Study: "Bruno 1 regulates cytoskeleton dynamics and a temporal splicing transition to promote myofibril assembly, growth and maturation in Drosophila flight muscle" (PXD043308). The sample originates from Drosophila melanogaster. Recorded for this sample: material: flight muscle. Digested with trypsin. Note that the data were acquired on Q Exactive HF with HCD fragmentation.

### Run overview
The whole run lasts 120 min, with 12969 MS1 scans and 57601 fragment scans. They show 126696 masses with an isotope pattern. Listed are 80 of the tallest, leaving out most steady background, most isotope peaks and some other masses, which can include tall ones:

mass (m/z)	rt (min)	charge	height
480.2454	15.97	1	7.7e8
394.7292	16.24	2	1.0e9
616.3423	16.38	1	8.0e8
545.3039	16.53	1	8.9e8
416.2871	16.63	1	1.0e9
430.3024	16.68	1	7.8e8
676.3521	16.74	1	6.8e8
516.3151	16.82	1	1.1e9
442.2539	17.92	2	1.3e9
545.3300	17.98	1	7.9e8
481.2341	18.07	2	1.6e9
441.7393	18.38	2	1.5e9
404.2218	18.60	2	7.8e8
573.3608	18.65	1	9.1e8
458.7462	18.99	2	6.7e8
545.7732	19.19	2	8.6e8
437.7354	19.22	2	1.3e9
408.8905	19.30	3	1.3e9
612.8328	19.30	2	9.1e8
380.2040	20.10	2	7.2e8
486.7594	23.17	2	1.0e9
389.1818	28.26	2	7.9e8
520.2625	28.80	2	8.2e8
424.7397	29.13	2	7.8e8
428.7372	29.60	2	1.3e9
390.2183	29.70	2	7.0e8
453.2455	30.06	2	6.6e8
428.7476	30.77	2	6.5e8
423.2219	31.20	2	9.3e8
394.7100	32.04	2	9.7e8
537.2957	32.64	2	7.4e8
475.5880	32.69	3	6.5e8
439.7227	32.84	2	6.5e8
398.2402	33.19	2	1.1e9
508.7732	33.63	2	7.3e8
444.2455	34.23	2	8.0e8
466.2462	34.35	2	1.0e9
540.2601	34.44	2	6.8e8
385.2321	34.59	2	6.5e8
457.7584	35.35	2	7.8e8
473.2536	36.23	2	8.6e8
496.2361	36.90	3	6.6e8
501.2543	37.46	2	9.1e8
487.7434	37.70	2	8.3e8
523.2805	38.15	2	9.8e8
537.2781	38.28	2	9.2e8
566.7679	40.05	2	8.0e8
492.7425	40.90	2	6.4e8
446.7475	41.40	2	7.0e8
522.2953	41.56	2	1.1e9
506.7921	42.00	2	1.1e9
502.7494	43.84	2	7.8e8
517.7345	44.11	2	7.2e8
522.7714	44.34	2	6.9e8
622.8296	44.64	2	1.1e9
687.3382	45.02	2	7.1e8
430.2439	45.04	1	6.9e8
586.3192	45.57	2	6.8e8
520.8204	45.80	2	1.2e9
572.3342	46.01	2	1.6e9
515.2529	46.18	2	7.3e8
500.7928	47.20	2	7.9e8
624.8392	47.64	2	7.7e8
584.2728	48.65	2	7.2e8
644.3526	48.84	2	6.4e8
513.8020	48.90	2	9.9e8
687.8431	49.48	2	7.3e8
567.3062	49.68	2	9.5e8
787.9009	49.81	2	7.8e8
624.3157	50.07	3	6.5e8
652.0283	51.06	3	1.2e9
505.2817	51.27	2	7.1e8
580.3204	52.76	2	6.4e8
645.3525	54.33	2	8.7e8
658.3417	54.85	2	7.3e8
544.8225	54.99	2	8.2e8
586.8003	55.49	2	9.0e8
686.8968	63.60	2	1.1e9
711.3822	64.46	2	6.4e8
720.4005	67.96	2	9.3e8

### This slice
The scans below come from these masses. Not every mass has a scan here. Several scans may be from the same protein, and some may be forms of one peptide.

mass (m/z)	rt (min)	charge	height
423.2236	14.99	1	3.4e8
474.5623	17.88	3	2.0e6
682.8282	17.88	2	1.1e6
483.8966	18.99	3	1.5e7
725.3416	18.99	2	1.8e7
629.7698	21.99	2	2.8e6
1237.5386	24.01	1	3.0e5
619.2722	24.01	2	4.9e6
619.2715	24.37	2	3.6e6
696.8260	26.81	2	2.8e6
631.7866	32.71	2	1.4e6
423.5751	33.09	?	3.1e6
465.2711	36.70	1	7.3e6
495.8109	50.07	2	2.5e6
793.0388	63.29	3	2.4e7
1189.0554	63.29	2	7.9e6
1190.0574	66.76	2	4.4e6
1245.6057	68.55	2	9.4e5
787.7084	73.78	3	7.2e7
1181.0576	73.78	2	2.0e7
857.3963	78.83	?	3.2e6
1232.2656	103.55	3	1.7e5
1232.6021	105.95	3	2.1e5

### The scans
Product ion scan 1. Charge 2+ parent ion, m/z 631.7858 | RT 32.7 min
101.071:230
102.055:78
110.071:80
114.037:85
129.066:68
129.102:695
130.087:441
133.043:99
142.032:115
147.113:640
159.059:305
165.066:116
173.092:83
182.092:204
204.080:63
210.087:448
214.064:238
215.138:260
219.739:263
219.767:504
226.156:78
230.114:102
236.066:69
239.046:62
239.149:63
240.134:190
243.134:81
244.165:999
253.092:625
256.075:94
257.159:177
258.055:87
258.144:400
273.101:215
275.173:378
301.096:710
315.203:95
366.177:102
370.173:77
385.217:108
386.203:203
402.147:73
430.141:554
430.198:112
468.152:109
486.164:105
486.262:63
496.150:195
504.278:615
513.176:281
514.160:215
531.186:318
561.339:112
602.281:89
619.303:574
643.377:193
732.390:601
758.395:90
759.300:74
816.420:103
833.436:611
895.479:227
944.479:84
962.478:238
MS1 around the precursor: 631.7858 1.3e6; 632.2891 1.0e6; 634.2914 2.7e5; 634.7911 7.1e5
Suggested sequence: [Delta:H(2)C(2)]-C[Carbamidomethyl]NETLDTQQK
ID confidence: probable
Could also be: none in contention
From: Myosin heavy chain, muscle (Mhc, P05661)
Annotated peaks:
147.11: y1
275.17: y2
504.28: y4
619.30: y5
732.39: y6
833.44: y7
962.48: y8
301.10: b2
430.14: b3
531.19: b4
759.30: b6
129.10: y1-H2O
130.09: y1-NH3
257.16: y2-H2O
258.14: y2-NH3
385.22: y3-H2O
386.20: y3-NH3
486.26: y4-H2O
602.28: y5-NH3
816.42: y7-NH3
944.48: y8-H2O
513.18: b4-H2O
514.16: b4-NH3
159.06: a1
273.10: a2
402.15: a3
215.14: internal TL
230.11: internal TQ
101.07: immonium Q
102.06: immonium E
133.04: immonium C(cam)

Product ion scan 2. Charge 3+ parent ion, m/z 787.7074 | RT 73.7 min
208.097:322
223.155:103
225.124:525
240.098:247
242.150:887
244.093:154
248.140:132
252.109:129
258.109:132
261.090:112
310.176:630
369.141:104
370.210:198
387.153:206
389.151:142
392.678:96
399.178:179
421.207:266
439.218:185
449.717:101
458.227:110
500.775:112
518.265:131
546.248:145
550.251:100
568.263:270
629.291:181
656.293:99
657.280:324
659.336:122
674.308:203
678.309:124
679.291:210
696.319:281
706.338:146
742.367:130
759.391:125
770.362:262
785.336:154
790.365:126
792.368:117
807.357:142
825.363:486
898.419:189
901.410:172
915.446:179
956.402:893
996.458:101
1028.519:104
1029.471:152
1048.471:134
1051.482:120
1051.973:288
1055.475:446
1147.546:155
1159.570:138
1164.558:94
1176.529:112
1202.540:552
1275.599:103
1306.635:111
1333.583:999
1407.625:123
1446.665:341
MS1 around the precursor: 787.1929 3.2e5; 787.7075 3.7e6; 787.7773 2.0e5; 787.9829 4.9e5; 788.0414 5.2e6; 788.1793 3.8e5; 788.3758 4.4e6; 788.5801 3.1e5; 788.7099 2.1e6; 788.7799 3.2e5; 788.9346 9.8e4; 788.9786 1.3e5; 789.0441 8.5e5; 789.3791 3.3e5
Suggested sequence: LQQFFNHIMFVMEQEEYK
ID confidence: secure
Could also be: none in contention
From: Myosin heavy chain, muscle (Mhc, P05661)
Annotated peaks:
310.18: y2
439.22: y3
568.26: y4
696.32: y5
825.36: y6
956.40: y7
1055.48: y8
1202.54: y9
1333.58: y10
1446.67: y11
792.37: y12++
996.46: y15++
242.15: b2
370.21: b3
915.45: b7
458.23: b7++
1159.57: b9
1306.64: b10
421.21: y3-H2O
550.25: y4-H2O
678.31: y5-H2O
679.29: y5-NH3
807.36: y6-H2O
1051.48: y16-H2O++
1051.97: y16-NH3++
225.12: b2-NH3
898.42: b7-NH3
449.72: b7-NH3++
240.10: internal EQ-H2O
252.11: internal NH
258.11: internal EQ
261.09: internal ME
369.14: internal EQE-H2O
387.15: internal EQE
389.15: internal MEQ
399.18: internal FNH
546.25: internal FFNH

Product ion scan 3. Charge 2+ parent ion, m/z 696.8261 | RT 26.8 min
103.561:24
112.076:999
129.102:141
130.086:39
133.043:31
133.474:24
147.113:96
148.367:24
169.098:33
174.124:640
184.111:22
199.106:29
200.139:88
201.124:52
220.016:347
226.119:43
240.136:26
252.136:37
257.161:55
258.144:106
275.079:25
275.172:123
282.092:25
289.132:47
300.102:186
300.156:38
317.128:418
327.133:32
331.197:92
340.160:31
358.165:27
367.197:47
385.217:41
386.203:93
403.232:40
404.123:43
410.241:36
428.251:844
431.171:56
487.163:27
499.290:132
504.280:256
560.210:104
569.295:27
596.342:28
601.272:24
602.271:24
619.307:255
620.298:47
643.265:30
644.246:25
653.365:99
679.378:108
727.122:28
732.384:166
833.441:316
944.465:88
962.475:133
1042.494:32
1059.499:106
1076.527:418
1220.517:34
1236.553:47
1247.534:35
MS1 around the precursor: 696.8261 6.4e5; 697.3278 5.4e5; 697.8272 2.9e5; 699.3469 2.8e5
Against scan 1, this peptide measures about 130.08 Da heavier. Shared peaks include scan 1's y1, y2, y4, y5, y6, y7 and y8. Moved by the same mass: scan 1's b2 to 431.17 (b3 here), b3 to 560.21 (b4 here).
Suggested sequence: K[Formyl]C[Carbamidomethyl]NETLDTQQK
ID confidence: probable
Could also be: none in contention
From: Myosin heavy chain, muscle (Mhc, P05661)
Annotated peaks:
147.11: y1
275.17: y2
403.23: y3
504.28: y4
619.31: y5
732.38: y6
833.44: y7
962.48: y8
1076.53: y9
1236.55: y10
317.13: b2
431.17: b3
560.21: b4
130.09: y1-NH3
257.16: y2-H2O
258.14: y2-NH3
385.22: y3-H2O
386.20: y3-NH3
602.27: y5-NH3
944.47: y8-H2O
1059.50: y9-NH3
300.10: b2-NH3
644.25: b5-NH3
129.10: a1
289.13: a2
275.08: internal C[Carbamidomethyl]N
404.12: internal C[Carbamidomethyl]NE
133.04: immonium C(cam)

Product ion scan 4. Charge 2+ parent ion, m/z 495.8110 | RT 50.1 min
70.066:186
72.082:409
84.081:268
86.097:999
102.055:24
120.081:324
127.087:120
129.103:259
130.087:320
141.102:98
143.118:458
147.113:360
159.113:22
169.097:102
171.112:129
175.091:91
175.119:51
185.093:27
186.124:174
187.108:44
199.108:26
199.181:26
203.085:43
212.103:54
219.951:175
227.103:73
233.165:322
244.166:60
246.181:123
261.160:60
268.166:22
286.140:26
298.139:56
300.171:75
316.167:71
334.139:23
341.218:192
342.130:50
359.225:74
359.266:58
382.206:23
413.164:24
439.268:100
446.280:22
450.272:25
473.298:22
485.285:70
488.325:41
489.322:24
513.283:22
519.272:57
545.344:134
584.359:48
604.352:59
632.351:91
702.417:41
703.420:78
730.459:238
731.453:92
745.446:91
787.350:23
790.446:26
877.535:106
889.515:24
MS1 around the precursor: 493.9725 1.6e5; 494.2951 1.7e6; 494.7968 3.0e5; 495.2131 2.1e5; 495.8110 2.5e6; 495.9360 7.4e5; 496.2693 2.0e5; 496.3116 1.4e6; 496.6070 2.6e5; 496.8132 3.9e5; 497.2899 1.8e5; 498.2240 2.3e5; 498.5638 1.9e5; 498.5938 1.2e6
Suggested sequence: LFK[Carbamidomethyl]WLVK
ID confidence: probable
Could also be: none in contention
From: Myosin heavy chain, muscle (Mhc, P05661)
Annotated peaks:
147.11: y1
246.18: y2
359.27: y3
545.34: y4
730.46: y5
877.54: y6
439.27: y6++
261.16: b2
446.28: b3
632.35: b4
745.45: b5
129.10: y1-H2O
130.09: y1-NH3
233.17: a2
300.17: internal WL
485.29: internal K[Carbamidomethyl]WL
519.27: internal FK[Carbamidomethyl]W
584.36: internal K[Carbamidomethyl]WLV
72.08: immonium V
84.08: immonium K-NH3
86.10: immonium L/I
120.08: immonium F

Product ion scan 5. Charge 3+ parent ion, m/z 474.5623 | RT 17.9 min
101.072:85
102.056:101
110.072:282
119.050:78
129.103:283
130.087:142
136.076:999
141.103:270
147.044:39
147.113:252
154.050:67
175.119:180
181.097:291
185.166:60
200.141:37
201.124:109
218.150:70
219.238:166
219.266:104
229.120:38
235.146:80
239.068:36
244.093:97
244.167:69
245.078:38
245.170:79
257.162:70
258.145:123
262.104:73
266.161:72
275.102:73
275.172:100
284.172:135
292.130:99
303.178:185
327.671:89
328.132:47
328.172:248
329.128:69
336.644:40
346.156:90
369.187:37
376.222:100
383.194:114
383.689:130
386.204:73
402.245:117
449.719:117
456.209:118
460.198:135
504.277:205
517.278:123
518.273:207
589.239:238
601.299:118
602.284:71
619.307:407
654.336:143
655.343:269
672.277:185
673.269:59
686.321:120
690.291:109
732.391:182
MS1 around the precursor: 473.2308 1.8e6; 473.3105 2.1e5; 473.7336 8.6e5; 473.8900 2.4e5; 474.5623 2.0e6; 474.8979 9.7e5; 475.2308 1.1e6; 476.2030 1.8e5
Relative to scan 3, this peptide measures about 29.03 Da heavier. Shared peaks include scan 3's y1, y2, y4, y5 and y6. Moved by the same mass: that scan's b2 to 346.16, b3 to 460.20, b4 to 589.24.
Suggested sequence: K[Carbamidomethyl]C[Carbamidomethyl]NETLDTQQK
ID confidence: uncertain
Could also be: [Carbamidomethyl]-KC[Carbamidomethyl]NETLDTQQK, outside chance
From: Myosin heavy chain, muscle (Mhc, P05661)
Annotated peaks for the first candidate:
147.11: y1
275.17: y2
504.28: y4
619.31: y5
732.39: y6
346.16: b2
460.20: b3
589.24: b4
690.29: b5
129.10: y1-H2O
130.09: y1-NH3
257.16: y2-H2O
258.15: y2-NH3
386.20: y3-NH3
601.30: y5-H2O
602.28: y5-NH3
329.13: b2-NH3
672.28: b5-H2O
673.27: b5-NH3
336.64: b5-H2O++
101.07: immonium Q
102.06: immonium E

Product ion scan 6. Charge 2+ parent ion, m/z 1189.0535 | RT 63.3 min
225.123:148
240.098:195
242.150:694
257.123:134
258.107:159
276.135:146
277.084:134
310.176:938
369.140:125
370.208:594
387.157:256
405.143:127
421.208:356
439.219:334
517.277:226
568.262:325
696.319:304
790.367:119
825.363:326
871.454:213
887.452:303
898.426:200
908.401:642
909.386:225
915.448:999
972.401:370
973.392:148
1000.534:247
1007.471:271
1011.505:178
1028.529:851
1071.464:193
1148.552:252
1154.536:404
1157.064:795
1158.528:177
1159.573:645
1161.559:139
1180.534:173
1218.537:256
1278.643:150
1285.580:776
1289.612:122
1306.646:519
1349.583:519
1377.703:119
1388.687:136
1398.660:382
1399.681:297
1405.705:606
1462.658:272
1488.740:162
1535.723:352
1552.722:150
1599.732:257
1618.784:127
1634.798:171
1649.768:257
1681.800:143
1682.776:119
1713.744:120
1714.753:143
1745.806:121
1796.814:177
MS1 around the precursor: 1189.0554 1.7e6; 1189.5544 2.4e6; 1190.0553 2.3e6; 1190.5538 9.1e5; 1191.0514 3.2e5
Compared with scan 2, the neutral mass is about 15.99 Da heavier. Recurring here: scan 2's b7, b9, b10, y2, y3, y4, y5 and y6. Moved by the same mass: scan 2's y7 to 972.40, y8 to 1071.46, y9 to 1218.54, y10 to 1349.58, y11 to 1462.66.
Suggested sequence: LQQFFNHIMFVM[Oxidation]EQEEYK
ID confidence: secure
Could also be: none in contention
From: Myosin heavy chain, muscle (Mhc, P05661)
Annotated peaks:
310.18: y2
439.22: y3
568.26: y4
696.32: y5
825.36: y6
972.40: y7
1071.46: y8
1218.54: y9
1349.58: y10
1462.66: y11
1599.73: y12
1713.74: y13
242.15: b2
370.21: b3
517.28: b4
915.45: b7
1028.53: b8
1159.57: b9
1306.65: b10
1405.71: b11
1681.80: b13
421.21: y3-H2O
908.40: y7-CH4SO
1007.47: y8-CH4SO
1154.54: y9-CH4SO
1285.58: y10-CH4SO
1398.66: y11-CH4SO
1649.77: y13-CH4SO
225.12: b2-NH3
898.43: b7-NH3
1011.51: b8-NH3
1289.61: b10-NH3
1388.69: b11-NH3
1488.74: b12-CH4SO
1535.72: b12-NH3
887.45: a7
1000.53: a8
1278.64: a10
1180.53: precursor-NH3++
240.10: internal EQ-H2O
257.12: internal QQ
258.11: internal EQ
276.14: internal QF
277.08: internal M[Oxidation]E
405.14: internal M[Oxidation]EQ
1714.75: y13 isotope

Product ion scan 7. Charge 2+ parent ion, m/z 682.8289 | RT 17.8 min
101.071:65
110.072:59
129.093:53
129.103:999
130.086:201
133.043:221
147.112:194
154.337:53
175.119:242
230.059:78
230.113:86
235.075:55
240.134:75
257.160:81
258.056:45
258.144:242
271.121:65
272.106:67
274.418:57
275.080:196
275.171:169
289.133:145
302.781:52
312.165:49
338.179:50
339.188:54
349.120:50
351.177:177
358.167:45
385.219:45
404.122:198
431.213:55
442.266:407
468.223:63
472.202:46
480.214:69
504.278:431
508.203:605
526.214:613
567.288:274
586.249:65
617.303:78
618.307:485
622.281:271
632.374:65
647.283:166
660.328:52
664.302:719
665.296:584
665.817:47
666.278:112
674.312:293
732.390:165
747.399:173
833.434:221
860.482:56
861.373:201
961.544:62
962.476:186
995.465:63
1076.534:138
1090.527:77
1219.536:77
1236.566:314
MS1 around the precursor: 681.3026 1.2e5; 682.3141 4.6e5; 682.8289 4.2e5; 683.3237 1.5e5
Against scan 3, the neutral mass is about 27.99 Da lighter. The peaks in common include that scan's y1, y2, y4, y6, y7, y8, y9 and y10. Shifted by that mass: that scan's b2 to 289.13.
Suggested sequence: KC[Carbamidomethyl]NETLDTQQK
ID confidence: secure
Could also be: none in contention
From: Myosin heavy chain, muscle (Mhc, P05661)
Annotated peaks:
147.11: y1
275.17: y2
504.28: y4
732.39: y6
833.43: y7
962.48: y8
1076.53: y9
1236.57: y10
289.13: b2
861.37: b7
129.10: y1-H2O
130.09: y1-NH3
257.16: y2-H2O
258.14: y2-NH3
385.22: y3-H2O
1219.54: y10-NH3
271.12: b2-H2O
272.11: b2-NH3
674.31: precursor-NH3++
404.12: internal C[Carbamidomethyl]NE
431.21: internal TLDT
101.07: immonium Q
133.04: immonium C(cam)

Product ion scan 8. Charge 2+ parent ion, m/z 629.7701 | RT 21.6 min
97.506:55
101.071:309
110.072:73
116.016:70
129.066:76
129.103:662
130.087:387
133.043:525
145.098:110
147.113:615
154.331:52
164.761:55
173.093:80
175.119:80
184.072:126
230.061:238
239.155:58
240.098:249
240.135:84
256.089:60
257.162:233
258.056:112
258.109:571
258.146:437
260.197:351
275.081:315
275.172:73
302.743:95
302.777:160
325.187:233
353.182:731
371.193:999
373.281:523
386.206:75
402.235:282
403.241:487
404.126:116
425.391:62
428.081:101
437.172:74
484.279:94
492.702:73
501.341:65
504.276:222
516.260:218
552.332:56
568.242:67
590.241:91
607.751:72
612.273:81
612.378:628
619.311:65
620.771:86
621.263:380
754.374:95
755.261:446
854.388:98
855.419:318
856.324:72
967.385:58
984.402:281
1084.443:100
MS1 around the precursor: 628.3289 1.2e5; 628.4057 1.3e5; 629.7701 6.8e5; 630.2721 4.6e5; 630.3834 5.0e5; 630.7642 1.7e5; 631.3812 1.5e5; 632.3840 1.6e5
Relative to scan 1, this peptide measures about 4.03 Da lighter. Recurring here: scan 1's y1, y2 and y4. Moved by the same mass: that scan's b6 to 755.26.
Suggested sequence: C[Carbamidomethyl]NETLDTQQK and a sodium ion in place of a proton (+21.982 Da), position not fixed by the fragments
ID confidence: probable
Could also be: none in contention
From: Myosin heavy chain, muscle (Mhc, P05661)
Annotated peaks:
147.11: y1
275.17: y2
504.28: y4
754.37: y6
855.42: y7
275.08: b2
404.13: b3
755.26: b6
856.32: b7
129.10: y1-H2O
130.09: y1-NH3
257.16: y2-H2O
258.15: y2-NH3
386.21: y3-NH3
258.06: b2-NH3
133.04: a1
620.77: precursor-H2O++
621.26: precursor-NH3++
101.07: immonium Q

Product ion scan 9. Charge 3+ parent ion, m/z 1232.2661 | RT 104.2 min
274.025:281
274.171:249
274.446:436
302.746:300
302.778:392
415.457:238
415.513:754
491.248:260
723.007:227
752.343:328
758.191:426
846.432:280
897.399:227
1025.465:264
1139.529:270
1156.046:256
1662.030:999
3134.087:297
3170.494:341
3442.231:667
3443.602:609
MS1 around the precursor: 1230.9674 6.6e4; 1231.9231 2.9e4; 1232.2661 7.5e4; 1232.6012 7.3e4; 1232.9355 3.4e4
Suggested sequence: QHFIGVLDIAGFEIFEYNGFEQLC[Carbamidomethyl]INFTNEK at M+2
ID confidence: uncertain
Could also be: QHFIGVLDIAGFEIFEYN[Deamidated]GFEQLC[Carbamidomethyl]INFTNEK at M+1, outside chance
From: Myosin heavy chain, muscle (Mhc, P05661), if the peptide is right
Annotated peaks for the first candidate:
491.25: y4
752.34: y6
1025.47: y8

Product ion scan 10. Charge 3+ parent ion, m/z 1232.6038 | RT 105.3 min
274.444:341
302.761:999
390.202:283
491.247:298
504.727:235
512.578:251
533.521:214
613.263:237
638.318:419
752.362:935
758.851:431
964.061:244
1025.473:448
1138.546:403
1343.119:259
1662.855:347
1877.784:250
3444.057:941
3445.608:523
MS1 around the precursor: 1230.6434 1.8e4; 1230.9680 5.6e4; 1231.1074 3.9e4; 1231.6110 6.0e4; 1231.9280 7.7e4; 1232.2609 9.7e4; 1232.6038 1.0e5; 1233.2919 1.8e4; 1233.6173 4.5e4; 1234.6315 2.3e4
Suggested sequence: QHFIGVLDIAGFEIFEYNGFEQLC[Carbamidomethyl]INFTNEK at M+3
ID confidence: uncertain
Could also be: QHFIGVLDIAGFEIFEYN[Deamidated]GFEQLC[Carbamidomethyl]INFTNEK at M+2, outside chance
From: Myosin heavy chain, muscle (Mhc, P05661), if the peptide is right
Annotated peaks for the first candidate:
390.20: y3
491.25: y4
638.32: y5
752.36: y6
1025.47: y8
1138.55: y9
504.73: y8-NH3++

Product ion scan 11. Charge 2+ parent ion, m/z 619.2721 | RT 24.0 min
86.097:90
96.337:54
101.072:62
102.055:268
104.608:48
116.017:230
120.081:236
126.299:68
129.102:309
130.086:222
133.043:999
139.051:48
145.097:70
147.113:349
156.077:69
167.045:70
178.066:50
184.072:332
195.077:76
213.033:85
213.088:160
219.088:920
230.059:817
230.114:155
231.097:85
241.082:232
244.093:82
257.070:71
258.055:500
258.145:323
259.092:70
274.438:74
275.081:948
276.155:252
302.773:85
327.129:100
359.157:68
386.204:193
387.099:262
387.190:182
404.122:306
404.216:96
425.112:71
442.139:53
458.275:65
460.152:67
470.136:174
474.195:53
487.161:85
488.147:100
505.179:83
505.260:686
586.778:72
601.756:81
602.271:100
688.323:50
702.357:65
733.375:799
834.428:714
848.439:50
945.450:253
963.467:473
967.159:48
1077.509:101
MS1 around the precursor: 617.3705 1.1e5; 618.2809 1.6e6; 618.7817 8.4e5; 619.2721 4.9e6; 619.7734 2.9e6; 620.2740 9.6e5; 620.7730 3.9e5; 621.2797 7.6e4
Compared with scan 8, the neutral mass is about 21.00 Da lighter. The peaks in common include scan 8's b2, b3 and y1. Moved by the same mass: scan 8's y6 to 733.38, y7 to 834.43.
Suggested sequence: C[Carbamidomethyl]NETLDTQQ[Deamidated]K
ID confidence: secure
Could also be: none in contention
From: Myosin heavy chain, muscle (Mhc, P05661)
Annotated peaks:
147.11: y1
276.16: y2
404.22: y3
505.26: y4
733.38: y6
834.43: y7
963.47: y8
1077.51: y9
275.08: b2
404.12: b3
505.18: b4
129.10: y1-H2O
130.09: y1-NH3
258.15: y2-H2O
386.20: y3-H2O
387.19: y3-NH3
602.27: y5-H2O
945.45: y8-H2O
257.07: b2-H2O
258.06: b2-NH3
387.10: b3-NH3
487.16: b4-H2O
488.15: b4-NH3
133.04: a1
213.09: internal ET-H2O
230.11: internal TQ
231.10: internal ET
244.09: internal NE
359.16: internal TQQ[Deamidated]
86.10: immonium L/I
101.07: immonium Q
102.06: immonium E

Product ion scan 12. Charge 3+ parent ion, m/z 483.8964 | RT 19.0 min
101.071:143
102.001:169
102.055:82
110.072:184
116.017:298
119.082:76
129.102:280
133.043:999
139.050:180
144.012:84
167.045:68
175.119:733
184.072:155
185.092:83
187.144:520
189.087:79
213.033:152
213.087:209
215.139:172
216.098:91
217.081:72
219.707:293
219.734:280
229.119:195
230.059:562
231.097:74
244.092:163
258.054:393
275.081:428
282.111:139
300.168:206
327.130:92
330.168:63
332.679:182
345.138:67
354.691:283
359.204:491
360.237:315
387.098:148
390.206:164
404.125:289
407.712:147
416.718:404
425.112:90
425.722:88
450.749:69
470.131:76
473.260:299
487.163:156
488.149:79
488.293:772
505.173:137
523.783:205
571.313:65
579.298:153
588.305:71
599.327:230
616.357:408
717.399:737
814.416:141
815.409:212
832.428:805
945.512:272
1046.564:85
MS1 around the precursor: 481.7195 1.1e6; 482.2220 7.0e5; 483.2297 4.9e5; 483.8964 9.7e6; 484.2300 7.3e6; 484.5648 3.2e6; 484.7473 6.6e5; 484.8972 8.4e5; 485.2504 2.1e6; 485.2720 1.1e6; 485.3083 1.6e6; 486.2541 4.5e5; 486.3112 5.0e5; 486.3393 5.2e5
Against scan 8, the neutral mass is about 191.14 Da heavier. The peaks in common include that scan's b2 and b3. Shifted by that mass: that scan's y6 to 945.51 (y7 here), y7 to 1046.56 (y8 here).
Suggested sequence: C[Carbamidomethyl]NETLDTQQK[Carbamidomethyl]R
ID confidence: probable
Could also be: none in contention
From: Myosin heavy chain, muscle (Mhc, P05661)
Annotated peaks:
175.12: y1
360.24: y2
488.29: y3
616.36: y4
717.40: y5
359.20: y5++
832.43: y6
416.72: y6++
945.51: y7
473.26: y7++
1046.56: y8
523.78: y8++
588.31: y9++
275.08: b2
404.13: b3
505.17: b4
599.33: y4-NH3
300.17: y4-NH3++
814.42: y6-H2O
815.41: y6-NH3
407.71: y6-H2O++
579.30: y9-H2O++
258.05: b2-NH3
387.10: b3-NH3
487.16: b4-H2O
488.15: b4-NH3
133.04: a1
187.14: internal TL-CO
189.09: internal DT-CO
213.09: internal ET-H2O
215.14: internal TL
216.10: internal NE-CO
217.08: internal DT
229.12: internal LD
231.10: internal ET
244.09: internal NE
327.13: internal NET-H2O
330.17: internal TLD
345.14: internal NET
101.07: immonium Q
102.06: immonium E

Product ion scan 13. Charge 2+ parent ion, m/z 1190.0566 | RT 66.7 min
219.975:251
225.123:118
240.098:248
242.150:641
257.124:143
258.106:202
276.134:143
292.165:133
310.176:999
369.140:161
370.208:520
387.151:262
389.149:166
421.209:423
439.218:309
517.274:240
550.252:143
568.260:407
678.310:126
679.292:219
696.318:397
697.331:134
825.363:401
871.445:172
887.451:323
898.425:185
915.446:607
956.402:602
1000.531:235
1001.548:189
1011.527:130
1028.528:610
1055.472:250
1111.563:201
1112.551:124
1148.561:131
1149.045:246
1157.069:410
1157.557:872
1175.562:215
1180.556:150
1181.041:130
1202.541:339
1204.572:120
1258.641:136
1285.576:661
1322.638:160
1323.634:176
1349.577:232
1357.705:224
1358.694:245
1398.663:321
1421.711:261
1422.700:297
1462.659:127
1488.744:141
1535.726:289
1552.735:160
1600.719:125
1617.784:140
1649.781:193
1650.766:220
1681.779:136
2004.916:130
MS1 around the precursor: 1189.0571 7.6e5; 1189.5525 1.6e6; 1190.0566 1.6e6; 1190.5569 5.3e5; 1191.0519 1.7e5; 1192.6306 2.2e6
Suggested sequence: LQQFFNHIM[Oxidation]FVMEQEEYK at M+2
ID confidence: secure
Could also be: none in contention
From: Myosin heavy chain, muscle (Mhc, P05661)
Annotated peaks:
310.18: y2
439.22: y3
568.26: y4
696.32: y5
825.36: y6
956.40: y7
1055.47: y8
1202.54: y9
1349.58: y10
1462.66: y11
242.15: b2
370.21: b3
517.27: b4
915.45: b7
1028.53: b8
1175.56: b9
1322.64: b10
1421.71: b11
1552.74: b12
1681.78: b13
292.17: y2-H2O
421.21: y3-H2O
550.25: y4-H2O
678.31: y5-H2O
679.29: y5-NH3
1285.58: y10-CH4SO
1398.66: y11-CH4SO
225.12: b2-NH3
898.43: b7-NH3
1111.56: b9-CH4SO
1157.56: b9-H2O
1258.64: b10-CH4SO
1357.71: b11-CH4SO
1488.74: b12-CH4SO
1535.73: b12-NH3
1617.78: b13-CH4SO
887.45: a7
1000.53: a8
240.10: internal EQ-H2O
257.12: internal QQ
258.11: internal EQ
276.13: internal QF
369.14: internal EQE-H2O
387.15: internal EQE
389.15: internal MEQ
1323.63: b10 isotope

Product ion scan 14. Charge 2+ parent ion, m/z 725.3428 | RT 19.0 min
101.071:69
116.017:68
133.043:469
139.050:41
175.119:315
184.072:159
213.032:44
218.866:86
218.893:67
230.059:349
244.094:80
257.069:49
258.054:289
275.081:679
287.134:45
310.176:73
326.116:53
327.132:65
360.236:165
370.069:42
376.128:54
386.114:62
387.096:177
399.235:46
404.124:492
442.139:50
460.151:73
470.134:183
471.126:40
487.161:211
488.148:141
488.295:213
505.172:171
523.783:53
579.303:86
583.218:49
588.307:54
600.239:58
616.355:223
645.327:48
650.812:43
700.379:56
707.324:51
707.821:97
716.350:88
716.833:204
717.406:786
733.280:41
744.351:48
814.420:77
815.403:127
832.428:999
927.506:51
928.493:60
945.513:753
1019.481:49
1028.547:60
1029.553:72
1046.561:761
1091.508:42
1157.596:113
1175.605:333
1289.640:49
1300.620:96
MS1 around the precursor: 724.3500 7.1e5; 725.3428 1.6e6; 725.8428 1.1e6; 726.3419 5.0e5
Same neutral mass as scan 12, in a different charge state and at about the same time. Recurring here: scan 12's y3, y4, y5, y6, y7, y8, y8++ and y9++.
Suggested sequence: C[Carbamidomethyl]NETLDTQQK[Carbamidomethyl]R
ID confidence: probable
Could also be: none in contention
From: Myosin heavy chain, muscle (Mhc, P05661)
Annotated peaks:
175.12: y1
360.24: y2
488.30: y3
616.36: y4
717.41: y5
832.43: y6
945.51: y7
1046.56: y8
523.78: y8++
1175.61: y9
588.31: y9++
1289.64: y10
645.33: y10++
275.08: b2
404.12: b3
505.17: b4
733.28: b6
700.38: y5-NH3
814.42: y6-H2O
815.40: y6-NH3
927.51: y7-H2O
928.49: y7-NH3
1028.55: y8-H2O
1157.60: y9-H2O
579.30: y9-H2O++
257.07: b2-H2O
258.05: b2-NH3
386.11: b3-H2O
387.10: b3-NH3
487.16: b4-H2O
488.15: b4-NH3
133.04: a1
376.13: a3
716.83: precursor-NH3++
244.09: internal NE
101.07: immonium Q
1029.55: y8-H2O isotope

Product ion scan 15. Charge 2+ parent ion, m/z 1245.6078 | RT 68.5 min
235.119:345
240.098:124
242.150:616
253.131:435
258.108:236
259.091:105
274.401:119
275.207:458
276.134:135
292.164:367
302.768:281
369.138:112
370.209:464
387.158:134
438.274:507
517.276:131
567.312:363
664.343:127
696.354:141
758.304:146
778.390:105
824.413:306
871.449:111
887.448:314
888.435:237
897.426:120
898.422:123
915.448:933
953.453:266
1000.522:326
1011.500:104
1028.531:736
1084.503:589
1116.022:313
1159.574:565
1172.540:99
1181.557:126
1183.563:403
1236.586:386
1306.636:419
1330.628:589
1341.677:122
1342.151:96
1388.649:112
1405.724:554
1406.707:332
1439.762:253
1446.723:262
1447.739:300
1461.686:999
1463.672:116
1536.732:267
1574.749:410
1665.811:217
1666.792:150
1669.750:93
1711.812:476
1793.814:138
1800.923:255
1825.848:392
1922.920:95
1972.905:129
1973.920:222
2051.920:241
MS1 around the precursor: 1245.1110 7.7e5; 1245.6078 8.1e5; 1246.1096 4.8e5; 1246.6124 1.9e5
Suggested sequence: LQQFFNHIMFVMEQEEYKK at M+1
ID confidence: secure
Could also be: none in contention
From: Myosin heavy chain, muscle (Mhc, P05661)
Annotated peaks:
275.21: y2
438.27: y3
567.31: y4
696.35: y5
824.41: y6
953.45: y7
1084.50: y8
1183.56: y9
1330.63: y10
1461.69: y11
1574.75: y12
1711.81: y13
1825.85: y14
1972.91: y15
242.15: b2
370.21: b3
517.28: b4
664.34: b5
778.39: b6
915.45: b7
1028.53: b8
1159.57: b9
1306.64: b10
1405.72: b11
1536.73: b12
1665.81: b13
897.43: b14++
1922.92: b15
2051.92: b16
1116.02: y17-NH3++
898.42: b7-NH3
1011.50: b8-NH3
888.44: b14-H2O++
887.45: a7
1236.59: precursor-NH3++
240.10: internal EQ-H2O
258.11: internal EQ
259.09: internal EE
276.13: internal QF
292.16: internal YK
1973.92: y15 isotope

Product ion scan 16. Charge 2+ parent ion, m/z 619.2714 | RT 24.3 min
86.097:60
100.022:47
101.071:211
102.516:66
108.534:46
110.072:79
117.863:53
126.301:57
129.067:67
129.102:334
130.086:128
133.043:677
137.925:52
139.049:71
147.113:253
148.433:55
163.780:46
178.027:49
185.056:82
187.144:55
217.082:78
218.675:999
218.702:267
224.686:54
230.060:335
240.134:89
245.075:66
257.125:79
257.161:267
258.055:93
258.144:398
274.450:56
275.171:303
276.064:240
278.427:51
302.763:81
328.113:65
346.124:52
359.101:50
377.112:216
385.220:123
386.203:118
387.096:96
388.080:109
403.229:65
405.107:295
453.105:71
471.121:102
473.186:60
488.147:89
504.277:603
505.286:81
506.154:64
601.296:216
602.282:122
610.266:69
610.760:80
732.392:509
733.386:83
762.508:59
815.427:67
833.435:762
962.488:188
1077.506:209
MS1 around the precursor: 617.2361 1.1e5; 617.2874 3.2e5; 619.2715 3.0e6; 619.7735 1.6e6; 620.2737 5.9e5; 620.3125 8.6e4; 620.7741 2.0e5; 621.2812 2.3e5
Relative to scan 8, the neutral mass is about 21.00 Da lighter. Recurring here: scan 8's y1, y2 and y4.
Suggested sequence: C[Carbamidomethyl]N[Deamidated]ETLDTQQK
ID confidence: secure
Could also be: none in contention
From: Myosin heavy chain, muscle (Mhc, P05661)
Annotated peaks:
147.11: y1
275.17: y2
403.23: y3
504.28: y4
732.39: y6
833.44: y7
1077.51: y9
276.06: b2
405.11: b3
506.15: b4
129.10: y1-H2O
130.09: y1-NH3
257.16: y2-H2O
258.14: y2-NH3
385.22: y3-H2O
386.20: y3-NH3
601.30: y5-H2O
602.28: y5-NH3
815.43: y7-H2O
258.06: b2-H2O
387.10: b3-H2O
388.08: b3-NH3
488.15: b4-H2O
133.04: a1
377.11: a3
610.27: precursor-H2O++
610.76: precursor-NH3++
217.08: internal DT
245.08: internal N[Deamidated]E
257.13: internal QQ
328.11: internal N[Deamidated]ET-H2O
346.12: internal N[Deamidated]ET
86.10: immonium L/I
101.07: immonium Q

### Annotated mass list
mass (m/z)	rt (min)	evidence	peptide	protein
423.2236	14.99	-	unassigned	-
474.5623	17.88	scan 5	K[Carbamidomethyl]C[Carbamidomethyl]NETLDTQQK (site uncertain)	Mhc
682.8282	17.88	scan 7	KC[Carbamidomethyl]NETLDTQQK	Mhc
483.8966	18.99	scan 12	C[Carbamidomethyl]NETLDTQQK[Carbamidomethyl]R	Mhc
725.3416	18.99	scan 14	C[Carbamidomethyl]NETLDTQQK[Carbamidomethyl]R	Mhc
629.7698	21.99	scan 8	C[Carbamidomethyl]NETLDTQQK and a sodium ion in place of a proton (+21.982 Da), position not fixed by the fragments	Mhc
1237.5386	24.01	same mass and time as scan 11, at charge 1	C[Carbamidomethyl]NETLDTQQ[Deamidated]K	Mhc
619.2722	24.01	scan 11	C[Carbamidomethyl]NETLDTQQ[Deamidated]K	Mhc
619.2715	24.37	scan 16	C[Carbamidomethyl]N[Deamidated]ETLDTQQK	Mhc
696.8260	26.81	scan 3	K[Formyl]C[Carbamidomethyl]NETLDTQQK	Mhc
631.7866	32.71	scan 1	[Delta:H(2)C(2)]-C[Carbamidomethyl]NETLDTQQK	Mhc
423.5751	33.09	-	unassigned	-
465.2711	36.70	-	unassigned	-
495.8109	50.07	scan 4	LFK[Carbamidomethyl]WLVK	Mhc
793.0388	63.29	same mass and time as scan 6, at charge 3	LQQFFNHIMFVM[Oxidation]EQEEYK	Mhc
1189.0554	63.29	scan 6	LQQFFNHIMFVM[Oxidation]EQEEYK	Mhc
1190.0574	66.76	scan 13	LQQFFNHIM[Oxidation]FVMEQEEYK at M+2	Mhc
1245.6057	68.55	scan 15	LQQFFNHIMFVMEQEEYKK at M+1	Mhc
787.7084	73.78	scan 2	LQQFFNHIMFVMEQEEYK	Mhc
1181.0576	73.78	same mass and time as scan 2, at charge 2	LQQFFNHIMFVMEQEEYK	Mhc
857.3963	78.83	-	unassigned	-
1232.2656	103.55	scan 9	QHFIGVLDIAGFEIFEYNGFEQLC[Carbamidomethyl]INFTNEK at M+2 (only a guess)	Mhc, if the peptide is right
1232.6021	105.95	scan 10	QHFIGVLDIAGFEIFEYNGFEQLC[Carbamidomethyl]INFTNEK at M+3 (uncertain)	Mhc, if the peptide is right

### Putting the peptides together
- Scans 1, 2, 3, 4, 5, 6, 7, 8, 11, 12, 13, 14, 15 and 16: 6 peptides of Myosin heavy chain, muscle (Mhc, P05661). These scans cover residues 434-452 and 484-502 of its 1962 residues. Scans 9 and 10 may belong here too.